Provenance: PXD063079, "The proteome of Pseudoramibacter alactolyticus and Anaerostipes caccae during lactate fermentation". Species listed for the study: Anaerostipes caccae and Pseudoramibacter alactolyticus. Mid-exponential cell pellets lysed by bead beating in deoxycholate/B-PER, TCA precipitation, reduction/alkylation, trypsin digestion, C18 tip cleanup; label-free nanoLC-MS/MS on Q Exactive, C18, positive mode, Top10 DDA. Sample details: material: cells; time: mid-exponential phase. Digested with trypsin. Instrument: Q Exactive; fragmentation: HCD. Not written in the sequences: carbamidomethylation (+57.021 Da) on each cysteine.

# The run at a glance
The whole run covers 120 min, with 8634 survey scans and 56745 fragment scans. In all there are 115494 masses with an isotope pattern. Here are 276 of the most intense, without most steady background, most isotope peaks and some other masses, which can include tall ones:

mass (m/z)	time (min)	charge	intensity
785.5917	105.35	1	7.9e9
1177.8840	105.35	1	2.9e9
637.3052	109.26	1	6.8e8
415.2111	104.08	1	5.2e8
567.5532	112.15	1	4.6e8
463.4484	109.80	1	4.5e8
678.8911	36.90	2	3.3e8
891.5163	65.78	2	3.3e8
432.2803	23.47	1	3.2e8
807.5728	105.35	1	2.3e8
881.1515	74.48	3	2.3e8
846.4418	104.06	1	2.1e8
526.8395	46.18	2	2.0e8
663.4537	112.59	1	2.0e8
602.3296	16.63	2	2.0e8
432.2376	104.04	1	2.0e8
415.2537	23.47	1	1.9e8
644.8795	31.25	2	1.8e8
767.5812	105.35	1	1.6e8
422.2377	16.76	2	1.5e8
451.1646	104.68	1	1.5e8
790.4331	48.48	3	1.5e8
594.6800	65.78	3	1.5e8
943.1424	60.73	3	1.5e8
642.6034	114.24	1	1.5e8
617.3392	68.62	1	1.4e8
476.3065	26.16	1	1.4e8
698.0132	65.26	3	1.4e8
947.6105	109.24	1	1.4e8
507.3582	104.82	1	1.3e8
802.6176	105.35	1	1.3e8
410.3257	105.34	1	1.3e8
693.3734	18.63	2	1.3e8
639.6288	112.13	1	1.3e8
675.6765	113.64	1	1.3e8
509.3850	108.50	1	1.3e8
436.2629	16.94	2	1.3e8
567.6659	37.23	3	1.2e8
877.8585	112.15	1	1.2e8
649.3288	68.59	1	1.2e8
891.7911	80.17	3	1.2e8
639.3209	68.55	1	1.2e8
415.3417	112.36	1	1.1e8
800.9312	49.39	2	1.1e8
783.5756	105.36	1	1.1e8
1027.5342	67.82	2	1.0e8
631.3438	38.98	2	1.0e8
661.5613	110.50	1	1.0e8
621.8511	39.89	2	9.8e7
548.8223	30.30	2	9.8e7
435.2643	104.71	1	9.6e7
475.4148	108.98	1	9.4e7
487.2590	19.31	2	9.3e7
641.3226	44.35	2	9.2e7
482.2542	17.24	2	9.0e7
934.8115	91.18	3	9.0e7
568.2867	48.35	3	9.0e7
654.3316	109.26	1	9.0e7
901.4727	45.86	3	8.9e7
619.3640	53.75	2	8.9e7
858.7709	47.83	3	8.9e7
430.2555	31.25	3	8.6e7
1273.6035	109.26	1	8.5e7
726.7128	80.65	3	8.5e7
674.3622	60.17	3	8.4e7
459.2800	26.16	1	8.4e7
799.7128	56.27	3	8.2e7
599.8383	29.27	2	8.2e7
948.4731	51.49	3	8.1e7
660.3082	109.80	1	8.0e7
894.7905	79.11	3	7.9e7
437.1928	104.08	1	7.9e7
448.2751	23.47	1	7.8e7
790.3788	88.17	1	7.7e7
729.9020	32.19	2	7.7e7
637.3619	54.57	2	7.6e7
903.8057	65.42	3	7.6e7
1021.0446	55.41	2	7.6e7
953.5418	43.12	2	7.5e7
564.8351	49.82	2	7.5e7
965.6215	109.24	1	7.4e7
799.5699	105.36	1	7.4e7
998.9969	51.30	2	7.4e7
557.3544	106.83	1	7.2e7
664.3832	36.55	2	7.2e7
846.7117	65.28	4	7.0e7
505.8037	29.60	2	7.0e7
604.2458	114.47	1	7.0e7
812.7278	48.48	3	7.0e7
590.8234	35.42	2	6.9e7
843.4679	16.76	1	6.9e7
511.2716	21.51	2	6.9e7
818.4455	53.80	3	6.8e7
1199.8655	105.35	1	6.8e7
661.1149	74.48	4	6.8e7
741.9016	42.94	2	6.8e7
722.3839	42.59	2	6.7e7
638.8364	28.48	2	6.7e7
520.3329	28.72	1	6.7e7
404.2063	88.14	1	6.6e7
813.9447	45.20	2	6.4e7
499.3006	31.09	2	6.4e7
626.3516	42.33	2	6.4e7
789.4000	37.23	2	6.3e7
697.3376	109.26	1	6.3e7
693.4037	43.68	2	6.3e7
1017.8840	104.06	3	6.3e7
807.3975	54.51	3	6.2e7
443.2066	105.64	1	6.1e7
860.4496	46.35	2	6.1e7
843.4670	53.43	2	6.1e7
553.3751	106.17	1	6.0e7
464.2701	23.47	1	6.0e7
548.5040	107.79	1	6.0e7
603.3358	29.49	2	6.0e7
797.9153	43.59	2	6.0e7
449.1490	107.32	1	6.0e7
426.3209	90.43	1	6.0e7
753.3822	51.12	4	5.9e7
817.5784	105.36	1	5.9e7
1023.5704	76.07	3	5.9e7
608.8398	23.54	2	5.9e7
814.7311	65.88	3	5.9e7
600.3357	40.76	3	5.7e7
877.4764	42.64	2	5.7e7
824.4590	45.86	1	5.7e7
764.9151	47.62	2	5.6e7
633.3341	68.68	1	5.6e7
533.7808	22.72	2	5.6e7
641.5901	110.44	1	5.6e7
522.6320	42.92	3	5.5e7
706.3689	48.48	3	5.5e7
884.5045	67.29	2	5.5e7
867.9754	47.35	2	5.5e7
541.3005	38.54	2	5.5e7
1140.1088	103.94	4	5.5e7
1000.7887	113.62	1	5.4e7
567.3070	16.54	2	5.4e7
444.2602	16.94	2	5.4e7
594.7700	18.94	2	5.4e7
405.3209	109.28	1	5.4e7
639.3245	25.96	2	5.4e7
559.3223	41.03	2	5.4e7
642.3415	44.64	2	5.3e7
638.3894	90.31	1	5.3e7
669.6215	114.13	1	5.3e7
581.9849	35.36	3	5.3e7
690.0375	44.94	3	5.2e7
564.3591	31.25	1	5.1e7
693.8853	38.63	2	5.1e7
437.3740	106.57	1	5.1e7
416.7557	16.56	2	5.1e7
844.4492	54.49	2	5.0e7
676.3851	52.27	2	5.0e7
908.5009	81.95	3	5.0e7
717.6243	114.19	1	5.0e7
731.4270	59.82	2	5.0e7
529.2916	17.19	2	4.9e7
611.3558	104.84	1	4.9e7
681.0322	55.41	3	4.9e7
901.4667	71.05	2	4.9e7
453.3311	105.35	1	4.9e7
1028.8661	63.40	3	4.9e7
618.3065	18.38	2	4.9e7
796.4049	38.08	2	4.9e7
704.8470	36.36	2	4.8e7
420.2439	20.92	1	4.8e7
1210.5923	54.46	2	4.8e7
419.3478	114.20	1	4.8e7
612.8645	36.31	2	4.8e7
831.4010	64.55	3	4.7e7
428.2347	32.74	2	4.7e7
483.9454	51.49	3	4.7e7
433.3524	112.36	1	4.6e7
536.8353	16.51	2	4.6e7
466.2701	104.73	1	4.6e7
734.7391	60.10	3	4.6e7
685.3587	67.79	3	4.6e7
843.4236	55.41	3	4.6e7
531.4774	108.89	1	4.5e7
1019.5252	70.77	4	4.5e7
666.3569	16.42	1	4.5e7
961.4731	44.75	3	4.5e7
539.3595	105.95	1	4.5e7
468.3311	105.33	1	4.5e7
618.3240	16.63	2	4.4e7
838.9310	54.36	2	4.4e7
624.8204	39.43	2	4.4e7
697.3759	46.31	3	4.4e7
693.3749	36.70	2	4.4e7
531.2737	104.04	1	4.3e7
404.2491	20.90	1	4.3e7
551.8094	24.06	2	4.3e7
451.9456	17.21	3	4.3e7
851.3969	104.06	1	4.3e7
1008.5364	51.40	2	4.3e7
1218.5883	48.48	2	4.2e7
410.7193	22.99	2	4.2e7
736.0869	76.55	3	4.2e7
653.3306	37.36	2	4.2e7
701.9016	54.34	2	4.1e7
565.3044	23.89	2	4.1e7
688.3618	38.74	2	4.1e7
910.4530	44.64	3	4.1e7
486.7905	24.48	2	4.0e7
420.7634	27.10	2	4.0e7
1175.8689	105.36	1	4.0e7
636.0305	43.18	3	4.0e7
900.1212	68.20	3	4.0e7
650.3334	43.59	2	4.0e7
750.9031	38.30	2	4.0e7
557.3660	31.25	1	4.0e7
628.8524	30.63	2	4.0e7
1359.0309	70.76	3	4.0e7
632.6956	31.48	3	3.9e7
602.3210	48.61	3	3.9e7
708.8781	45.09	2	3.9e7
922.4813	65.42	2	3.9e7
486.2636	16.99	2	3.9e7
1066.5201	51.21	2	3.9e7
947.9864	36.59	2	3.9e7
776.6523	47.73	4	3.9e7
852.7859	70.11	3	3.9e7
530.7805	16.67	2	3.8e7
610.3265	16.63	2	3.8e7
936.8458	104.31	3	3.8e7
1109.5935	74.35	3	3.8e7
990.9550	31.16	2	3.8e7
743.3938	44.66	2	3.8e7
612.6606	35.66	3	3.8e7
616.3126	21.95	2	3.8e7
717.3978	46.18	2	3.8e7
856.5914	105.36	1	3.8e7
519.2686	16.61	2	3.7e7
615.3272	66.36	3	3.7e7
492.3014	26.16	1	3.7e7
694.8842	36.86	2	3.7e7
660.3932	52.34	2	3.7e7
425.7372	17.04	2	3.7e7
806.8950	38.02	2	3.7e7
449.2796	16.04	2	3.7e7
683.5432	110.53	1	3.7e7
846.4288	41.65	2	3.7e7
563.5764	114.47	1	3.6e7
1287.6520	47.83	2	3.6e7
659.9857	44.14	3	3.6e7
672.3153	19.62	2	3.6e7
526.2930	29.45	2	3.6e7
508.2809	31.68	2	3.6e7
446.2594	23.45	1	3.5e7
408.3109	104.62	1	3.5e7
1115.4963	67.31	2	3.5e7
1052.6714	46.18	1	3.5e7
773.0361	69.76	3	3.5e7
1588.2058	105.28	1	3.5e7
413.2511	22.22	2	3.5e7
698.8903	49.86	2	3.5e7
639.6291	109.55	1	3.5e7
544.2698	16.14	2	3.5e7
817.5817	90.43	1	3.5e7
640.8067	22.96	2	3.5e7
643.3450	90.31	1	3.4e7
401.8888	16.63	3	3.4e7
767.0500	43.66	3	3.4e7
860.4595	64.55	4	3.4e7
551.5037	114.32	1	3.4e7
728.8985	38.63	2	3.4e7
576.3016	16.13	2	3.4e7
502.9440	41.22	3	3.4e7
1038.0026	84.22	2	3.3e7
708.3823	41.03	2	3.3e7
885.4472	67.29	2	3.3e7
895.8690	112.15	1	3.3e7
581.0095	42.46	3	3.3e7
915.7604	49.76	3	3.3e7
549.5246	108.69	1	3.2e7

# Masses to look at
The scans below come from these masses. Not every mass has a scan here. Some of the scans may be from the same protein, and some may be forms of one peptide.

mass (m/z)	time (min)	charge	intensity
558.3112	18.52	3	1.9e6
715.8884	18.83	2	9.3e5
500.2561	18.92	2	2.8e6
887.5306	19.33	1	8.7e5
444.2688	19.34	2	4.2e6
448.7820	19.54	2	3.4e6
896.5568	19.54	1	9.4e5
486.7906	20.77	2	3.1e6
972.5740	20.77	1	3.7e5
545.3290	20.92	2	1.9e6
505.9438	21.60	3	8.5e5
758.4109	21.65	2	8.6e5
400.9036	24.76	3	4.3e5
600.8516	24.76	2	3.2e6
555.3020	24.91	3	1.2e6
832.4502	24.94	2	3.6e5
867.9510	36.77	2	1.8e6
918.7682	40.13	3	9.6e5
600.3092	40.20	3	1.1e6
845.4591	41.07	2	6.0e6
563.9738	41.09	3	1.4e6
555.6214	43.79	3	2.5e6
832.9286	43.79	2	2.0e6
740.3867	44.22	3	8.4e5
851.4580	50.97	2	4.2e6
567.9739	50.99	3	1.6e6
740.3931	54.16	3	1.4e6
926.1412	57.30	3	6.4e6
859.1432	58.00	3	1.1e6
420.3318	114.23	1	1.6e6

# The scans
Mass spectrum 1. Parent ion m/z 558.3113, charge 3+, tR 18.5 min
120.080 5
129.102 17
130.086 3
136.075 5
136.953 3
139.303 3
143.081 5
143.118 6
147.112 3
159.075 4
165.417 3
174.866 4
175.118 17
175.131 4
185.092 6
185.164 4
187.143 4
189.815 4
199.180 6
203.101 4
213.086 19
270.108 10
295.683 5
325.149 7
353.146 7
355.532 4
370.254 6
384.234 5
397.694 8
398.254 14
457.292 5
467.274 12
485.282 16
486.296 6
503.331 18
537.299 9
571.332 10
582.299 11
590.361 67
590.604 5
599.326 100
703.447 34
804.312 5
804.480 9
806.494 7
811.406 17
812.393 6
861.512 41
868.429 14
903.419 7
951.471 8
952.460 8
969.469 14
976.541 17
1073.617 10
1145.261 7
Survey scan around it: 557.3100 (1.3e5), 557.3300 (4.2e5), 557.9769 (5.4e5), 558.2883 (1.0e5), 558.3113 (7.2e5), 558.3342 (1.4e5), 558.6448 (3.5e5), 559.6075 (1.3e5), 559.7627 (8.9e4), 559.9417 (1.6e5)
Likeliest peptide: RGAISNPDGTISSIKR with an M+1 precursor
Conf.: confident, 99%
Fragment ions: {"y1": 175.118, "y4": 503.331, "y5": 590.361, "y5^2+": 295.683, "y6": 703.447, "y7": 804.480, "y8": 861.512, "y9": 976.541, "y10^2+": 537.299, "b4": 398.254, "b5": 485.282, "b6": 599.326, "b8": 811.406, "b9": 868.429, "b10": 969.469, "y4-NH3": 486.296, "b5-H2O": 467.274, "b6-NH3": 582.299, "b8-NH3^2+": 397.694, "b10-H2O": 951.471, "b10-NH3": 952.460, "a4": 370.254, "a6": 571.332, "GT internal": 159.075, "PD-CO internal": 185.092, "PD internal": 213.086, "PDG internal": 270.108}

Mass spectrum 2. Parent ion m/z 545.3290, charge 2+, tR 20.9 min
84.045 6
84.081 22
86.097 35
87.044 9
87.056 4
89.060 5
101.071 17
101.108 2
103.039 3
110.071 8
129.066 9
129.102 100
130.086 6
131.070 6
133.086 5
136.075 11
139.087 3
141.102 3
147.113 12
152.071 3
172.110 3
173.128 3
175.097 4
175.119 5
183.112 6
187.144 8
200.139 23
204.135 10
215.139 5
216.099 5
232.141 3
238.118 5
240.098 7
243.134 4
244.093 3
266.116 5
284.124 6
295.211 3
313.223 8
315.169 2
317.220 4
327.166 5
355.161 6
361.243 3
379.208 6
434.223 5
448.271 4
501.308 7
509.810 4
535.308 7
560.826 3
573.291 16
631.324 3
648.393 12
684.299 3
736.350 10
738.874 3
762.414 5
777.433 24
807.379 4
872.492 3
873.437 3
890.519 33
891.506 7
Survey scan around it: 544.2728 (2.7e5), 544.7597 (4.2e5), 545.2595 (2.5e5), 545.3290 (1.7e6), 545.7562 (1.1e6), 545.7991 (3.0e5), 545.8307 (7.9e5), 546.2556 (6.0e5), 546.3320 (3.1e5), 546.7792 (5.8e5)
Likeliest peptide: AKIELSSTLK
Conf.: confident, 99%
Fragment ions: {"y1": 147.113, "y3": 361.243, "y5": 535.308, "y6": 648.393, "y7": 777.433, "y8": 890.519, "y9^2+": 509.810, "b2": 200.139, "b3": 313.223, "y1-H2O": 129.102, "y1-NH3": 130.086, "b2-NH3": 183.112, "b3-H2O": 295.211, "immonium E-H2O": 84.045, "immonium K-NH3": 84.081, "immonium L/I": 86.097, "immonium K": 101.108}

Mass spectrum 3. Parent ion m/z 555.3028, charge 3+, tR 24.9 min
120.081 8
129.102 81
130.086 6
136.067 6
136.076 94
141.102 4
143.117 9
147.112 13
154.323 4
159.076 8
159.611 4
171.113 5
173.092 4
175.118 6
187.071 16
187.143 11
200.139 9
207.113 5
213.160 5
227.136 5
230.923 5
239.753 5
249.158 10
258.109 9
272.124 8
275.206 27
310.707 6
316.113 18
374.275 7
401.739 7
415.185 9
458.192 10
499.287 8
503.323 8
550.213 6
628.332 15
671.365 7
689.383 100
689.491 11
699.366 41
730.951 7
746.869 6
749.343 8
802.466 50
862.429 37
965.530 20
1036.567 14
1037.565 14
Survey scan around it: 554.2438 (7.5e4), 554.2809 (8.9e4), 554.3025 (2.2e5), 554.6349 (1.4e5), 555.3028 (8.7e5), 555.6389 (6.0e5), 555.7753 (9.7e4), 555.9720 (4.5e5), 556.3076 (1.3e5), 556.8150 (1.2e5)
Likeliest peptide: LKADAEAYLGEEVKK
Conf.: confident, 99%
Fragment ions: {"y1": 147.112, "y2": 275.206, "y3": 374.275, "y4": 503.323, "y6": 689.383, "y7": 802.466, "y7^2+": 401.739, "y8": 965.530, "y9": 1036.567, "b5": 499.287, "b6": 628.332, "b7": 699.366, "b8": 862.429, "y1-H2O": 129.102, "y1-NH3": 130.086, "y6-H2O": 671.365, "LG-CO internal": 143.117, "AD-CO internal": 159.076, "LG internal": 171.113, "AD internal": 187.071, "KA internal": 200.139, "ADA internal": 258.109, "AEA internal": 272.124, "DAE internal": 316.113, "GEEV internal": 415.185, "immonium Y": 136.076, "y9 13C": 1037.565}

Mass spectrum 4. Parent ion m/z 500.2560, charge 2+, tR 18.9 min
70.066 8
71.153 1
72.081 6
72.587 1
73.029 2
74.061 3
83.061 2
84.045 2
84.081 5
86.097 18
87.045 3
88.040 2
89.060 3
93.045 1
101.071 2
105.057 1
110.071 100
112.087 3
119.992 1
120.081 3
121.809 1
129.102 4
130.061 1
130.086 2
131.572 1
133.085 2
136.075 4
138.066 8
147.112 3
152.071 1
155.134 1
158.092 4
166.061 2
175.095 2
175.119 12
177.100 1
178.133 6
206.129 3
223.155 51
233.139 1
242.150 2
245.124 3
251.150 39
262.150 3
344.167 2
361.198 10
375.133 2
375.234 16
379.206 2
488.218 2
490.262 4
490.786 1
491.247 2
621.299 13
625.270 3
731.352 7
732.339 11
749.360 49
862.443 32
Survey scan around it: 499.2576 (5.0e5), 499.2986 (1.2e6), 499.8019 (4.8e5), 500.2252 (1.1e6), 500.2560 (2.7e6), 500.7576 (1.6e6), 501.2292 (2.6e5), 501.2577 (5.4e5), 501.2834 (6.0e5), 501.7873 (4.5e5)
Likeliest peptide: HLQMDLSR
Conf.: confident, 99%
Fragment ions: {"y1": 175.119, "y2": 262.150, "y3": 375.234, "y4": 490.262, "y5": 621.299, "y6": 749.360, "y7": 862.443, "b2": 251.150, "b3": 379.206, "b5": 625.270, "y1-NH3": 158.092, "y2-NH3": 245.124, "y6-H2O": 731.352, "y6-NH3": 732.339, "b2-H2O": 233.139, "b3-H2O": 361.198, "a2": 223.155, "prec-H2O^2+": 491.247, "LQ internal": 242.150, "QMD internal": 375.133, "LQMD internal": 488.218, "immonium Q-NH3": 84.045, "immonium L/I": 86.097, "immonium D": 88.040, "immonium Q": 101.071, "immonium H": 110.071, "immonium R-NH3": 112.087}

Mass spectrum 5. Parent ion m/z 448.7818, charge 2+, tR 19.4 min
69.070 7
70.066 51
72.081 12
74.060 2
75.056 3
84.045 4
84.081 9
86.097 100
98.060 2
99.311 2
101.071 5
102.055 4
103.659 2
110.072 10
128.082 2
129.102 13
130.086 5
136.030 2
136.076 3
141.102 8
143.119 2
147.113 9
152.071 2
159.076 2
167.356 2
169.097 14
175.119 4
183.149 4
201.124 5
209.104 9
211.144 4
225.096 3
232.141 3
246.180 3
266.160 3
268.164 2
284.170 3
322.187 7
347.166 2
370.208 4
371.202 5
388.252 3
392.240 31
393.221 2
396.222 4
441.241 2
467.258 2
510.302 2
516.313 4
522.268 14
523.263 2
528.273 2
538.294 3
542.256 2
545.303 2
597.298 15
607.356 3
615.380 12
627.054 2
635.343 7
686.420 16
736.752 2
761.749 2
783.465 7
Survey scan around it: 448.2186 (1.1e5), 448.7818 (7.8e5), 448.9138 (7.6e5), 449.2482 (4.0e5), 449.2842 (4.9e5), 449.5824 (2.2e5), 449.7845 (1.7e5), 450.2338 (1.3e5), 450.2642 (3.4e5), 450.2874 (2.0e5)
Likeliest peptide: IPAVQAAVK
Conf.: confident, 99%
Fragment ions: {"y1": 147.113, "y2": 246.180, "y4": 388.252, "y5": 516.313, "y6": 615.380, "y7": 686.420, "y8": 783.465, "y8^2+": 392.240, "b2": 211.144, "y1-H2O": 129.102, "y1-NH3": 130.086, "a2": 183.149, "PA-CO internal": 141.102, "PA internal": 169.097, "PAV internal": 268.164, "AVQA internal": 370.208, "PAVQ internal": 396.222, "PAVQA internal": 467.258, "PAVQAA internal": 538.294, "immonium P": 70.066, "immonium V": 72.081, "immonium Q-NH3": 84.045, "immonium K-NH3": 84.081, "immonium L/I": 86.097, "immonium Q": 101.071}

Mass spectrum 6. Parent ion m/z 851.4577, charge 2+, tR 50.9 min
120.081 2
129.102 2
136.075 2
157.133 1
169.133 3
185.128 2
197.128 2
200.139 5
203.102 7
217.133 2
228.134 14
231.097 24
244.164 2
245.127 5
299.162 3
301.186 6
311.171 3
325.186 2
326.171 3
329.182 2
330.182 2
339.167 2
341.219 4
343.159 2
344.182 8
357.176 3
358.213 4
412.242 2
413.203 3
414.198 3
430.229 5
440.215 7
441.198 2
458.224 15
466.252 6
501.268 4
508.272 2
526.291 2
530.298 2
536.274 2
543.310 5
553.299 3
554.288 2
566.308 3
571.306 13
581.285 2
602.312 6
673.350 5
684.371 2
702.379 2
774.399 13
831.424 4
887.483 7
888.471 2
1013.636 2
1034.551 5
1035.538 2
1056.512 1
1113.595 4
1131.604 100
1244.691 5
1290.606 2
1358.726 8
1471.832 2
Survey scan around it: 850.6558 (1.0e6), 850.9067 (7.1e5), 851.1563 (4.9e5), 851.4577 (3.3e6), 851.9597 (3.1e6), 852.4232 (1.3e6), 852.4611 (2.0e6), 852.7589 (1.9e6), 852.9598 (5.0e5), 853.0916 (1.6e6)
Likeliest peptide: TEINLPFITATAEGPK
Conf.: confident, 99%
Fragment ions: {"y2": 244.164, "y3": 301.186, "y4": 430.229, "y5": 501.268, "y6": 602.312, "y7": 673.350, "y8": 774.399, "y9": 887.483, "y10": 1034.551, "y11": 1131.604, "y11^2+": 566.308, "y12": 1244.691, "y13": 1358.726, "y14": 1471.832, "b2": 231.097, "b3": 344.182, "b4": 458.224, "b5": 571.306, "y1-H2O": 129.102, "y4-NH3": 413.203, "y11-H2O": 1113.595, "b3-H2O": 326.171, "b4-H2O": 440.215, "b4-NH3": 441.198, "b5-H2O": 553.299, "b5-NH3": 554.288, "a2": 203.102, "a5": 543.310, "IN-CO internal": 200.139, "PF-CO internal": 217.133, "IN internal": 228.134, "PF internal": 245.127, "NLP internal": 325.186, "EIN-H2O internal": 339.167, "INL internal": 341.219, "EIN internal": 357.176, "LPF internal": 358.213, "PFITA internal": 530.298, "immonium F": 120.081}

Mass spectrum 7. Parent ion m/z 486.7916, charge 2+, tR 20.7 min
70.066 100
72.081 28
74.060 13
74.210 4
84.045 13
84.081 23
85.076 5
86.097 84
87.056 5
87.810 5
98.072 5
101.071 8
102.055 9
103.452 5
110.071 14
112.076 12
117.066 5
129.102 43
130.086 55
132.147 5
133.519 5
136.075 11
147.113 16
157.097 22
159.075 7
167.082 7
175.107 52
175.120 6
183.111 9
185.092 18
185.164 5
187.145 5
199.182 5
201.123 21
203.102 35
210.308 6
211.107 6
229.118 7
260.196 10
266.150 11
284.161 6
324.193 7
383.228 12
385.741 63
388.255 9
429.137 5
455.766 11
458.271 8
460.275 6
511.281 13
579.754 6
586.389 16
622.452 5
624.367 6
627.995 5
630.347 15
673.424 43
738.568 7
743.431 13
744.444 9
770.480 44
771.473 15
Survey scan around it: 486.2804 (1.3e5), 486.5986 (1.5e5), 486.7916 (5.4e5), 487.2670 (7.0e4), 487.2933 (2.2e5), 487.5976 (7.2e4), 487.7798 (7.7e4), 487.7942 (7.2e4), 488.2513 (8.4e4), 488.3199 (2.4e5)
Likeliest peptide: TTPSVVQIK
Conf.: confident, 99%
Fragment ions: {"y1": 147.113, "y2": 260.196, "y3": 388.255, "y5": 586.389, "y6": 673.424, "y7": 770.480, "y7^2+": 385.741, "b2": 203.102, "y1-H2O": 129.102, "y1-NH3": 130.086, "b2-H2O": 185.092, "a1": 74.060, "a2": 175.107, "PSV-H2O internal": 266.150, "PSV internal": 284.161, "PSVV internal": 383.228, "PSVVQI internal": 624.367, "immonium P": 70.066, "immonium V": 72.081, "immonium Q-NH3": 84.045, "immonium K-NH3": 84.081, "immonium L/I": 86.097, "immonium Q": 101.071}

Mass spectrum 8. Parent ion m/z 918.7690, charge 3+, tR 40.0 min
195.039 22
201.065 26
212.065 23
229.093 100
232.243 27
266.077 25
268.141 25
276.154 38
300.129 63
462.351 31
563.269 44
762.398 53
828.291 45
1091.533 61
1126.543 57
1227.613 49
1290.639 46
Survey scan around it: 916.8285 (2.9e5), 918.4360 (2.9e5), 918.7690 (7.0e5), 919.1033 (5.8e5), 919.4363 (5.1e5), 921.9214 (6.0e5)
Likeliest peptide: NNADSAAYQAEQSLKDIGDKATADEK with an M+1 precursor
Conf.: fairly confident, 90%
Fragment ions: {"y2": 276.154, "y5": 563.269, "y7": 762.398, "y12": 1290.639, "y21^2+": 1126.543, "b2": 229.093, "b3": 300.129, "b2-NH3": 212.065}

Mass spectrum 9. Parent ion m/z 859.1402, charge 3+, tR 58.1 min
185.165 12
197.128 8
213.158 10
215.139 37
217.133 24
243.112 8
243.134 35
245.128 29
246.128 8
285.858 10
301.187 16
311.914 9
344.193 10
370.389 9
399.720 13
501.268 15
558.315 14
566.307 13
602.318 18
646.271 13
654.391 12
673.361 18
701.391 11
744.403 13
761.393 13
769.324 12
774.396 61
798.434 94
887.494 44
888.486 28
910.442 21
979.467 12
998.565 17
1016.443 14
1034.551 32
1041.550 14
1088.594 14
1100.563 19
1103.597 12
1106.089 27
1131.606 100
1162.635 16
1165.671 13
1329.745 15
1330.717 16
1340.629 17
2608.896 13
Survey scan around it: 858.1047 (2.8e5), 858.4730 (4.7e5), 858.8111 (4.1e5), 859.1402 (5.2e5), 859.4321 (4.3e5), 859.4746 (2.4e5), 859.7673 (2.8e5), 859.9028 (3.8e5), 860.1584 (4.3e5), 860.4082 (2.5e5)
Likeliest peptide: IELSSTLKTEIN[+0.9840]LPFITATAEGPK with an M+1 precursor
Conf.: tentative, 55%
Alternative assignments: IELSSTLKTEINLPFITATAEGPK with an M+2 precursor (doubtful, 35%)
Fragment ions for the leading candidate: {"y3": 301.187, "y5": 501.268, "y6": 602.318, "y7": 673.361, "y8": 774.396, "y9": 887.494, "y10": 1034.551, "y11": 1131.606, "y11^2+": 566.307, "b2": 243.134, "b7": 744.403, "b12": 1330.717, "a2": 215.139, "PF-CO internal": 217.133, "PF internal": 245.128}

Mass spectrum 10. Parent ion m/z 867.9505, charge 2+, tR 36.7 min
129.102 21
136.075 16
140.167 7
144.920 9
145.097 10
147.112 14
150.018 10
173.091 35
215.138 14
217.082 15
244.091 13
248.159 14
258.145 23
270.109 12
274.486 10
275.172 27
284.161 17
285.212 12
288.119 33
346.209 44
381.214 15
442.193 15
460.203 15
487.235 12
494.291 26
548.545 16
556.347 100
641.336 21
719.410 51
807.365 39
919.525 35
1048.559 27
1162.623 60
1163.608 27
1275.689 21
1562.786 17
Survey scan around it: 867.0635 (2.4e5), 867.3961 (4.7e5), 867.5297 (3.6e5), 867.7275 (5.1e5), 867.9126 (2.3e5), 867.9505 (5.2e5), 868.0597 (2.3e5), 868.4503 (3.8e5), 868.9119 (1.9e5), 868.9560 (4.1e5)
Likeliest peptide: TATDALNESLYPIAQK
Conf.: fairly confident, 95%
Fragment ions: {"y1": 147.112, "y2": 275.172, "y3": 346.209, "y5": 556.347, "y6": 719.410, "y8": 919.525, "y9": 1048.559, "y10": 1162.623, "y11": 1275.689, "y14": 1562.786, "b2": 173.091, "b5": 460.203, "y1-H2O": 129.102, "y2-NH3": 258.145, "b5-H2O": 442.193, "a2": 145.097, "TD internal": 217.082, "NE internal": 244.091, "ATD-H2O internal": 270.109, "ATD internal": 288.119, "immonium Y": 136.075}

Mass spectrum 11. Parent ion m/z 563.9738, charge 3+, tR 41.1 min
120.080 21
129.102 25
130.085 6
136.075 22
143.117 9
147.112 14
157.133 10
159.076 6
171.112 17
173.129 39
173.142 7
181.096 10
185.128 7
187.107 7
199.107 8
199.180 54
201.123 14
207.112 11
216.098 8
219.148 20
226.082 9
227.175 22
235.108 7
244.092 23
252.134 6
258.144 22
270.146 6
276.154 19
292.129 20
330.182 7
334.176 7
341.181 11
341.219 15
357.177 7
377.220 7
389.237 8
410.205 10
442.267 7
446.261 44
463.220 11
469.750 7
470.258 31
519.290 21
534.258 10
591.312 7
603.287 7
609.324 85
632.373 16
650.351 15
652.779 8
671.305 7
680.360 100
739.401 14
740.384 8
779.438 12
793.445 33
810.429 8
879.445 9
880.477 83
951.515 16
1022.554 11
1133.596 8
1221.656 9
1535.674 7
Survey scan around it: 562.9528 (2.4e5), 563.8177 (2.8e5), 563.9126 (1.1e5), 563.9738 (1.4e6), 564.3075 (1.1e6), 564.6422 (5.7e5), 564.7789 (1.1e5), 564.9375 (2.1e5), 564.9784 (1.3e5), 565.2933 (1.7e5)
Likeliest peptide: IINEPTAASLAYGLEK
Conf.: confident, 99%
Fragment ions: {"y1": 147.112, "y2": 276.154, "y3": 389.237, "y4": 446.261, "y5": 609.324, "y6": 680.360, "y7": 793.445, "y8": 880.477, "y9": 951.515, "y10": 1022.554, "b2": 227.175, "b3": 341.219, "b4": 470.258, "b7": 739.401, "b8": 810.429, "y1-H2O": 129.102, "y1-NH3": 130.085, "y2-H2O": 258.144, "y5-H2O": 591.312, "b6-H2O": 650.351, "b9-H2O": 879.445, "a2": 199.180, "a4": 442.267, "GL-CO internal": 143.117, "LA-CO internal": 157.133, "AS internal": 159.076, "GL internal": 171.112, "SL-CO internal": 173.129, "PT-H2O internal": 181.096, "LA internal": 185.128, "PT internal": 199.107, "SL internal": 201.123, "AY-CO internal": 207.112, "NE-CO internal": 216.098, "NE-H2O internal": 226.082, "AY internal": 235.108, "NE internal": 244.092, "PTA-H2O internal": 252.134, "PTA internal": 270.146, "AYG internal": 292.129, "YGL internal": 334.176, "PTAA internal": 341.181, "INE internal": 357.177, "YGLE internal": 463.220, "immonium Y": 136.075}

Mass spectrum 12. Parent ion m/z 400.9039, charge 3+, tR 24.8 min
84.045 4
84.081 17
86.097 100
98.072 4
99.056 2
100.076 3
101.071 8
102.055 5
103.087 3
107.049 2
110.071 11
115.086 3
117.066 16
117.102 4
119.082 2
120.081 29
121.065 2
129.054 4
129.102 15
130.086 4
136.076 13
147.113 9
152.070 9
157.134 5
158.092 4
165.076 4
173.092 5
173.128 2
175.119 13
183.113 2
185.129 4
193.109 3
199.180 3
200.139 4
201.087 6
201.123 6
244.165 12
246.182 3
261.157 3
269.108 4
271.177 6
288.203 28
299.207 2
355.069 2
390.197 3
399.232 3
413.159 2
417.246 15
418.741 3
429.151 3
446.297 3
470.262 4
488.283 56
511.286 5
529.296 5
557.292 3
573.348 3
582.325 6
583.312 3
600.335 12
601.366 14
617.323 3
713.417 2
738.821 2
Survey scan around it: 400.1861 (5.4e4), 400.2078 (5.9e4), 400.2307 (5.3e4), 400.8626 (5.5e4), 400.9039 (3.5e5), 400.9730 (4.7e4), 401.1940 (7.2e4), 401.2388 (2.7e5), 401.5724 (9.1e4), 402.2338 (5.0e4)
Likeliest peptide: AKVETAIAELR
Conf.: confident, 98%
Fragment ions: {"y1": 175.119, "y2": 288.203, "y3": 417.246, "y4": 488.283, "y5": 601.366, "b2": 200.139, "b3": 299.207, "b5": 529.296, "b6": 600.335, "b7": 713.417, "y1-NH3": 158.092, "y2-NH3": 271.177, "y3-H2O": 399.232, "b2-NH3": 183.113, "b5-H2O": 511.286, "b6-H2O": 582.325, "b6-NH3": 583.312, "AI-CO internal": 157.134, "TA internal": 173.092, "AI internal": 185.129, "AE internal": 201.087, "immonium E-H2O": 84.045, "immonium K-NH3": 84.081, "immonium L/I": 86.097, "immonium E": 102.055}

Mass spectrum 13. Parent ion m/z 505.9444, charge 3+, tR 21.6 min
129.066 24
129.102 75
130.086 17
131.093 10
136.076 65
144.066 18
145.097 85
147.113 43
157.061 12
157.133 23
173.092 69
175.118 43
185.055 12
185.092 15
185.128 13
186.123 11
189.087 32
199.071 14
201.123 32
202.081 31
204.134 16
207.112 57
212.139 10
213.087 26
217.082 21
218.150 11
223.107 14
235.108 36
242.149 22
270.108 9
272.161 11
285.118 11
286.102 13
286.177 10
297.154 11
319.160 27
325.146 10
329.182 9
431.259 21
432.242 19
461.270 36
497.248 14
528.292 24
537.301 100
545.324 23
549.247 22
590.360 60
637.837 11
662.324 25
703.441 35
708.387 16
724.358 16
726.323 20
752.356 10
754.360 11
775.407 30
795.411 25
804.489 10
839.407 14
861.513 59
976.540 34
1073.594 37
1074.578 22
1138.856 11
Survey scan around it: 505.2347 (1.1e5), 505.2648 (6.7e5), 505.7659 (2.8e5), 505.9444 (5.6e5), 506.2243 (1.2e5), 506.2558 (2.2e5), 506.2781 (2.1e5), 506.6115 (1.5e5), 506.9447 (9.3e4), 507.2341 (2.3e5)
Likeliest peptide: GAISNPDGTISSIKR
Conf.: confident, 99%
Fragment ions: {"y1": 175.118, "y5": 590.360, "y6": 703.441, "y7": 804.489, "y8": 861.513, "y8^2+": 431.259, "y9": 976.540, "y10": 1073.594, "y10^2+": 537.301, "y12^2+": 637.837, "b2": 129.066, "b3": 242.149, "b4": 329.182, "y10-H2O^2+": 528.292, "PDG internal": 270.108, "AIS internal": 272.161}

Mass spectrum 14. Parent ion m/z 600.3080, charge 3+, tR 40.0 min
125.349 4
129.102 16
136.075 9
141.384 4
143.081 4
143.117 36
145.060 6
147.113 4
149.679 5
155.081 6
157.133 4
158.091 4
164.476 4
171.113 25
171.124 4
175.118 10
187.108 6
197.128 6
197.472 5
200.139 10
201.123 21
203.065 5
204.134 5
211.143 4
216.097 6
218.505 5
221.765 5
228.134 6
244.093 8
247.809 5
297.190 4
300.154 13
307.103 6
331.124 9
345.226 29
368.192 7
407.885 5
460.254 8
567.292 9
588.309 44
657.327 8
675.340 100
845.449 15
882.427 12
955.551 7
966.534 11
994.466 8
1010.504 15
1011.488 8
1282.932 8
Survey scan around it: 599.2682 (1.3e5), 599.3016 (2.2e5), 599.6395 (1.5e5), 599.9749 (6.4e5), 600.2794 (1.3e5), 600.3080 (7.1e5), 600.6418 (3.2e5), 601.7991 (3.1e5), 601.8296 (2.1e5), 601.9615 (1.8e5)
Likeliest peptide: GPVNQALSDAGISGADLGR with an M+1 precursor
Conf.: confident, 99%
Fragment ions: {"y1": 175.118, "y3": 345.226, "y4": 460.254, "y6": 588.309, "y7": 675.340, "y9": 845.449, "b2": 155.081, "b4": 368.192, "b6": 567.292, "b9": 882.427, "b11": 1010.504, "y1-NH3": 158.091, "y7-H2O": 657.327, "GI-CO internal": 143.117, "SG internal": 145.060, "GI internal": 171.113, "PV internal": 197.128, "LS internal": 201.123, "SD internal": 203.065, "SGA internal": 216.097, "DAG internal": 244.093, "ADL internal": 300.154, "SDAG internal": 331.124}

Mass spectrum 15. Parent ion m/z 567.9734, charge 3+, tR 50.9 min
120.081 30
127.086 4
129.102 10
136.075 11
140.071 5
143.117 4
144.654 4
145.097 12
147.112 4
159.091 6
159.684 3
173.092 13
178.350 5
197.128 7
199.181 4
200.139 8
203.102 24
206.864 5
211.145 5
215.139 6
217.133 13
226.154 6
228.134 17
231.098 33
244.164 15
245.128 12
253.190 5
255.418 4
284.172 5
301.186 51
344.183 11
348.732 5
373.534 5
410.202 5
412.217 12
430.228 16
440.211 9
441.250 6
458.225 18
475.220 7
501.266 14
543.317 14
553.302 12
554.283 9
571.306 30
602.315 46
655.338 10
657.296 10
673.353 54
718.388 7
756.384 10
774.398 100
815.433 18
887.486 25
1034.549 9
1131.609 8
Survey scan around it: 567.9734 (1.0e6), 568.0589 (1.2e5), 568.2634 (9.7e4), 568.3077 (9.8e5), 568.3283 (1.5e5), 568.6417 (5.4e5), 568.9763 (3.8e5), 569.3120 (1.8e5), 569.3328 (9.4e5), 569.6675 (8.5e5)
Same neutral mass as scan 6, at another charge and at about the same time. Shared peaks include that scan's y4, y5, y6, y7, y8, y9, y10 and y11.
Likeliest peptide: TEINLPFITATAEGPK
Conf.: confident, 99%
Fragment ions: {"y1": 147.112, "y2": 244.164, "y3": 301.186, "y4": 430.228, "y5": 501.266, "y6": 602.315, "y7": 673.353, "y8": 774.398, "y9": 887.486, "y10": 1034.549, "y11": 1131.609, "b2": 231.098, "b3": 344.183, "b4": 458.225, "b5": 571.306, "b7": 815.433, "y1-H2O": 129.102, "y2-H2O": 226.154, "y4-H2O": 412.217, "y7-H2O": 655.338, "y8-H2O": 756.384, "b4-H2O": 440.211, "b5-H2O": 553.302, "b5-NH3": 554.283, "a2": 203.102, "a5": 543.317, "TA-CO internal": 145.097, "TA internal": 173.092, "IT-H2O internal": 197.128, "IN-CO internal": 200.139, "LP internal": 211.145, "IT internal": 215.139, "PF-CO internal": 217.133, "IN internal": 228.134, "PF internal": 245.128, "immonium F": 120.081}

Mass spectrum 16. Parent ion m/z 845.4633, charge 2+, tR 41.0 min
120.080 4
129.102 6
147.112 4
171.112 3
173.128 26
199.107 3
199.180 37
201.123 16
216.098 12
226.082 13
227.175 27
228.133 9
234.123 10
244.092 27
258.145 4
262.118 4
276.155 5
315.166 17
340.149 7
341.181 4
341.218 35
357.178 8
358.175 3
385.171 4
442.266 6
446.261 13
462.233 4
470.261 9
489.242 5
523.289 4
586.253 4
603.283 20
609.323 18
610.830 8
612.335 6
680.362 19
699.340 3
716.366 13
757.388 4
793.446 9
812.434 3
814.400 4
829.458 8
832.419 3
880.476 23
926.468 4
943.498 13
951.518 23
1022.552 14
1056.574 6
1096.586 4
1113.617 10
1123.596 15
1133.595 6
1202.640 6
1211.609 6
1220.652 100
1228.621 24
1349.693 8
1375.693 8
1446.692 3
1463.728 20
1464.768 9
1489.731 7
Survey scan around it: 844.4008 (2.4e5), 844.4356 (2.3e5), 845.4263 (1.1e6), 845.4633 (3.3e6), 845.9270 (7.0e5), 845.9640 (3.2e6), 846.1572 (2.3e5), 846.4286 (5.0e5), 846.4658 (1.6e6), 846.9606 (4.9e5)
The same neutral mass as scan 11, in a different charge state and at about the same time. The peaks in common include that scan's y2, y4, y5, y6, y7, y8, y9 and y10.
Likeliest peptide: IINEPTAASLAYGLEK
Conf.: fairly confident, 90%
Fragment ions: {"y1": 147.112, "y2": 276.155, "y4": 446.261, "y5": 609.323, "y6": 680.362, "y7": 793.446, "y8": 880.476, "y9": 951.518, "y10": 1022.552, "y11": 1123.596, "y12": 1220.652, "y12^2+": 610.830, "y13": 1349.693, "y14": 1463.728, "b2": 227.175, "b3": 341.218, "b4": 470.261, "y1-H2O": 129.102, "y2-H2O": 258.145, "y12-H2O": 1202.640, "a2": 199.180, "a4": 442.266, "GL internal": 171.112, "SL-CO internal": 173.128, "PT internal": 199.107, "SL internal": 201.123, "NE-CO internal": 216.098, "NE-H2O internal": 226.082, "IN internal": 228.133, "NE internal": 244.092, "PTAA internal": 341.181, "INE internal": 357.178}

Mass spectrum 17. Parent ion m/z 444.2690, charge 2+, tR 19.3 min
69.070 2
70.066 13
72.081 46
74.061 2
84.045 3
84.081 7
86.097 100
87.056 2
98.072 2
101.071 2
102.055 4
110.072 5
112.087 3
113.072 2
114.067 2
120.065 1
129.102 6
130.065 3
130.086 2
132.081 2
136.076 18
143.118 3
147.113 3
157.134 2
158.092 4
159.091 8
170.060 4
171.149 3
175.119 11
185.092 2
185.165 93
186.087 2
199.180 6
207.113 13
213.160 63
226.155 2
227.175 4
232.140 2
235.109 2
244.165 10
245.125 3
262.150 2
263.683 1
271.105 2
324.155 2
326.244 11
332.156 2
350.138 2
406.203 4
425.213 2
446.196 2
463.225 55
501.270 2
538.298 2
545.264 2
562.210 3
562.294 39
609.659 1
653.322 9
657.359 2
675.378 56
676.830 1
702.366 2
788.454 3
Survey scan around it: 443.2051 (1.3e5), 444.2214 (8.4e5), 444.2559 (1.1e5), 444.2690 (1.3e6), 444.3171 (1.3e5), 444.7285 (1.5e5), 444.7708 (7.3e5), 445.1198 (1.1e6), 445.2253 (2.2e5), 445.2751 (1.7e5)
Likeliest peptide: VILVGGSSR
Conf.: confident, 99%
Fragment ions: {"y1": 175.119, "y2": 262.150, "y4": 406.203, "y5": 463.225, "y6": 562.294, "y7": 675.378, "b2": 213.160, "b3": 326.244, "y1-NH3": 158.092, "y2-NH3": 245.125, "y3-NH3": 332.156, "y5-NH3": 446.196, "y6-NH3": 545.264, "a2": 185.165, "IL-CO internal": 199.180, "IL internal": 227.175, "immonium V": 72.081, "immonium L/I": 86.097, "immonium R-NH3": 112.087}

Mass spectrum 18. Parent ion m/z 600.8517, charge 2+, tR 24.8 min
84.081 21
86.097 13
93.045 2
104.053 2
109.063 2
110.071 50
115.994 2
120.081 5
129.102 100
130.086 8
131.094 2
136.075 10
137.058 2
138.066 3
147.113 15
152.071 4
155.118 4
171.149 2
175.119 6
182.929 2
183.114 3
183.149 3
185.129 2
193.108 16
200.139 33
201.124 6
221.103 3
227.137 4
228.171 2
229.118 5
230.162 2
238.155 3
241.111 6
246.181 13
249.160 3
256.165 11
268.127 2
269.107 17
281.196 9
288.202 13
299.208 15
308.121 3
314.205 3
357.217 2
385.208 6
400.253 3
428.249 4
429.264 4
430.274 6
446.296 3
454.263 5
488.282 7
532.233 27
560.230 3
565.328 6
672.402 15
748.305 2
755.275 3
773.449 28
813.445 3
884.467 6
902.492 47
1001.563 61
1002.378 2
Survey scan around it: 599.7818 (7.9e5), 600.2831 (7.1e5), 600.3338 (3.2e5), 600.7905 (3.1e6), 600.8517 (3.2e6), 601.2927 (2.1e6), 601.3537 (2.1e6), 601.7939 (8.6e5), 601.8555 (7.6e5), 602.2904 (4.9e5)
Same neutral mass as scan 12, in a different charge state and at about the same time. Recurring here: that scan's b2, b3, y1, y2 and y4.
Likeliest peptide: AKVETAIAELR
Conf.: confident, 99%
Fragment ions: {"y1": 175.119, "y2": 288.202, "y4": 488.282, "y6": 672.402, "y7": 773.449, "y8": 902.492, "y9": 1001.563, "y10^2+": 565.328, "b2": 200.139, "b3": 299.208, "b4": 428.249, "b2-NH3": 183.114, "b3-H2O": 281.196, "a4": 400.253, "AIA internal": 256.165, "AIAE internal": 385.208, "immonium K-NH3": 84.081, "immonium L/I": 86.097}

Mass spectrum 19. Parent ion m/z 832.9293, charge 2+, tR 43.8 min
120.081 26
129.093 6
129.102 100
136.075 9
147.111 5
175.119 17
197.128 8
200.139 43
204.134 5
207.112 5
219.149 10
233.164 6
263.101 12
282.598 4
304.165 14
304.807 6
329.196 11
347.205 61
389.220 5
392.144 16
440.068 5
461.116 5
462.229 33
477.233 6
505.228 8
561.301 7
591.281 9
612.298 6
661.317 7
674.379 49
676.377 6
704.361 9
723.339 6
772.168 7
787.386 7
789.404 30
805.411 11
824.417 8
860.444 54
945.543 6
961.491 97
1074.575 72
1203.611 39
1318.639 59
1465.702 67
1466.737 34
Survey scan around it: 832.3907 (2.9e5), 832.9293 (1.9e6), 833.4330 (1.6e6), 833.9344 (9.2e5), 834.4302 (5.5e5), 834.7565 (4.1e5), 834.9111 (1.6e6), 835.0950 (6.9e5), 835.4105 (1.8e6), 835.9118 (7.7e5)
Likeliest peptide: AKFDELTADLVDATR
Conf.: confident, 99%
Fragment ions: {"y1": 175.119, "y5": 561.301, "y6": 674.379, "y7": 789.404, "y8": 860.444, "y9": 961.491, "y10": 1074.575, "y13": 1465.702, "b2": 200.139, "b3": 347.205, "b4": 462.229, "b5": 591.281, "b6": 704.361, "b7": 805.411, "b11": 1203.611, "b12": 1318.639, "b3-H2O": 329.196, "b7-H2O": 787.386, "prec-NH3^2+": 824.417, "FD internal": 263.101, "FDE internal": 392.144, "FDEL internal": 505.228, "immonium F": 120.081}

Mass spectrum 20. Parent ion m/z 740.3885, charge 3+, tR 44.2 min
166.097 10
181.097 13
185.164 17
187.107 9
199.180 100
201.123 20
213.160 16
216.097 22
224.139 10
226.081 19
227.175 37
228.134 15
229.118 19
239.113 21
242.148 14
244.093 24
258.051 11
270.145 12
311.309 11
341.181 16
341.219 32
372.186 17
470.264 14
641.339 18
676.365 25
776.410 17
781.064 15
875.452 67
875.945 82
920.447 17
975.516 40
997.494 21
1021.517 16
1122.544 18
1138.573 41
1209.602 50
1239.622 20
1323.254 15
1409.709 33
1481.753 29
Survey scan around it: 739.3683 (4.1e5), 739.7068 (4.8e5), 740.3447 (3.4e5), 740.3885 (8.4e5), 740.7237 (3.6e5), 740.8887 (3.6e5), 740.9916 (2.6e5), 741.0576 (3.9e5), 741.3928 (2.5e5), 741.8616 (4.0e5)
Compared with scan 16, this peptide measures about 529.23 Da heavier. The peaks in common include scan 16's b2, b3 and b4. Moved by the same mass, divided by the ion's charge: scan 16's y5 to 1138.573 (y10 here), y6 to 1209.602 (y11 here), y8 to 1409.709 (y13 here), y12^2+ to 875.452 (y17^2+ here).
Likeliest peptide: IINEPTAASLAYGLEKDASQK
Conf.: fairly confident, 90%
Fragment ions: {"y6": 676.365, "y9": 975.516, "y10": 1138.573, "y11": 1209.602, "y13": 1409.709, "y15^2+": 776.410, "y17^2+": 875.452, "b2": 227.175, "b3": 341.219, "b4": 470.264, "a2": 199.180, "SL internal": 201.123, "SQ internal": 216.097, "NE-H2O internal": 226.081, "IN internal": 228.134, "NE internal": 244.093, "PTA internal": 270.145, "PTAA internal": 341.181}

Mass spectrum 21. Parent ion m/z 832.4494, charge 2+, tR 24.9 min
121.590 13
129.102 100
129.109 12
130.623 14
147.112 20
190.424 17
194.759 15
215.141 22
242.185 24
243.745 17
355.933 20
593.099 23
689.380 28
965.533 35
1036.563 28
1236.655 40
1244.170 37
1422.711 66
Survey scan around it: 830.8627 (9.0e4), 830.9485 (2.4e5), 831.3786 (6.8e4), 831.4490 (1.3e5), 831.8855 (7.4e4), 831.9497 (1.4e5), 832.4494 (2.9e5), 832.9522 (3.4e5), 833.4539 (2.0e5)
The same neutral mass as scan 3, at another charge and at about the same time. The peaks in common include that scan's y1, y6, y8 and y9.
Likeliest peptide: LKADAEAYLGEEVKK
Conf.: fairly confident, 90%
Fragment ions: {"y1": 147.112, "y6": 689.380, "y8": 965.533, "y9": 1036.563, "y11": 1236.655, "y13": 1422.711, "b2": 242.185, "y1-H2O": 129.102}

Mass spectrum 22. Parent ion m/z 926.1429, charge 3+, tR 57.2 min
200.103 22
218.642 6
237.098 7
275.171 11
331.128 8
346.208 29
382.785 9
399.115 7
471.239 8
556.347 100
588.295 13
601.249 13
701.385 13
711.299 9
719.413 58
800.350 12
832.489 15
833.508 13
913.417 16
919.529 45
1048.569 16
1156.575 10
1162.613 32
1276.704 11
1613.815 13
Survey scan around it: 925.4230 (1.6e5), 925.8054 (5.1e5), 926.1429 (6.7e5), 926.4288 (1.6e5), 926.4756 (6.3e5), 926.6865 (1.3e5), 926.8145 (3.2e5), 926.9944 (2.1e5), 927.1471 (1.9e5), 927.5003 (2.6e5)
Likeliest peptide: AQGDDLEAIKTATDALNESLYPIAQK with an M+1 precursor
Conf.: fairly confident, 90%
Fragment ions: {"y2": 275.171, "y3": 346.208, "y5": 556.347, "y6": 719.413, "y7": 832.489, "y8": 919.529, "y9": 1048.569, "y10": 1162.613, "b2": 200.103, "b8": 800.350, "b9": 913.417, "b16": 1613.815, "b7-H2O": 711.299, "NES internal": 331.128}

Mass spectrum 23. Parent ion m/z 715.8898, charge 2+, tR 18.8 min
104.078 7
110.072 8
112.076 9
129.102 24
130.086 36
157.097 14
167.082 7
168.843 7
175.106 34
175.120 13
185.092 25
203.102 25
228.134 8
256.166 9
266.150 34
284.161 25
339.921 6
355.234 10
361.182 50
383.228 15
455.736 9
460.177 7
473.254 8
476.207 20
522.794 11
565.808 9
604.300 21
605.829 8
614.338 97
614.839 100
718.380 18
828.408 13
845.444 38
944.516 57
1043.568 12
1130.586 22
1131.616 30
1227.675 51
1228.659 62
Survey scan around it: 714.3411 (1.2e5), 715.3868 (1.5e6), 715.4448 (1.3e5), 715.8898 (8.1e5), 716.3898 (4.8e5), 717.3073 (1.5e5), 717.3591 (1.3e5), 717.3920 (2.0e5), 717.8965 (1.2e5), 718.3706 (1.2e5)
Likeliest peptide: TTPSVVQIKDGER with an M+1 precursor
Conf.: confident, 99%
Fragment ions: {"y1": 175.120, "y3": 361.182, "y4": 476.207, "y5": 604.300, "y7": 845.444, "y8": 944.516, "y9": 1043.568, "y10^2+": 565.808, "y11": 1227.675, "y11^2+": 614.338, "b2": 203.102, "y7-NH3": 828.408, "y11-NH3^2+": 605.829, "b2-H2O": 185.092, "a2": 175.106, "VQ internal": 228.134, "PSV-H2O internal": 266.150, "PSV internal": 284.161, "PSVV internal": 383.228, "y11^2+ 13C": 614.839}

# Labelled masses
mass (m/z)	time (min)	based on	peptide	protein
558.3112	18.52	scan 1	RGAISNPDGTISSIKR with an M+1 precursor	dnaK
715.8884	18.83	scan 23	TTPSVVQIKDGER with an M+1 precursor	dnaK
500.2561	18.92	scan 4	HLQMDLSR	dnaK
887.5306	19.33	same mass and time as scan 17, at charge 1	VILVGGSSR	dnaK
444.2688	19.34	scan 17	VILVGGSSR	dnaK
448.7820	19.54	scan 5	IPAVQAAVK	dnaK
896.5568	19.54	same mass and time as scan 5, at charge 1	IPAVQAAVK	dnaK
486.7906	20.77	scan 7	TTPSVVQIK	dnaK
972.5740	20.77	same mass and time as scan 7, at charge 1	TTPSVVQIK	dnaK
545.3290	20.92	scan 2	AKIELSSTLK	dnaK
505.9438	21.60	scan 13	GAISNPDGTISSIKR	dnaK
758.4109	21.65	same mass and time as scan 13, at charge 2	GAISNPDGTISSIKR	dnaK
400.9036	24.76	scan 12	AKVETAIAELR	dnaK
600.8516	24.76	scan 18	AKVETAIAELR	dnaK
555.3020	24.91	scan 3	LKADAEAYLGEEVKK	dnaK
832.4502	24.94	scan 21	LKADAEAYLGEEVKK	dnaK
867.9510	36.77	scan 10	TATDALNESLYPIAQK	dnaK
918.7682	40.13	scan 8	NNADSAAYQAEQSLKDIGDKATADEK with an M+1 precursor	dnaK
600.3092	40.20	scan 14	GPVNQALSDAGISGADLGR with an M+1 precursor	dnaK
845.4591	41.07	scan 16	IINEPTAASLAYGLEK	dnaK
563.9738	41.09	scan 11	IINEPTAASLAYGLEK	dnaK
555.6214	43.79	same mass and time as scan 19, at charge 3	AKFDELTADLVDATR	dnaK
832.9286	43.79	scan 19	AKFDELTADLVDATR	dnaK
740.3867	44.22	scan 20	IINEPTAASLAYGLEKDASQK	dnaK
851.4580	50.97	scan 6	TEINLPFITATAEGPK	dnaK
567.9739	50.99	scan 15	TEINLPFITATAEGPK	dnaK
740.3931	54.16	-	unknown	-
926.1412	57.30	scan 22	AQGDDLEAIKTATDALNESLYPIAQK with an M+1 precursor	dnaK
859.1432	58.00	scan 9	IELSSTLKTEIN[+0.9840]LPFITATAEGPK with an M+1 precursor (uncertain)	dnaK
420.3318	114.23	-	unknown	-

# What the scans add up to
- Scans 1, 2, 3, 4, 5, 6, 7, 8, 9, 10, 11, 12, 13, 14, 15, 16, 17, 18, 19, 20, 21, 22 and 23: 19 peptides of Chaperone protein DnaK (dnaK, E6MK02). These scans cover residues 37-49, 57-72, 100-114, 145-165, 241-326, 509-545 and 548-573 of its 615 residues.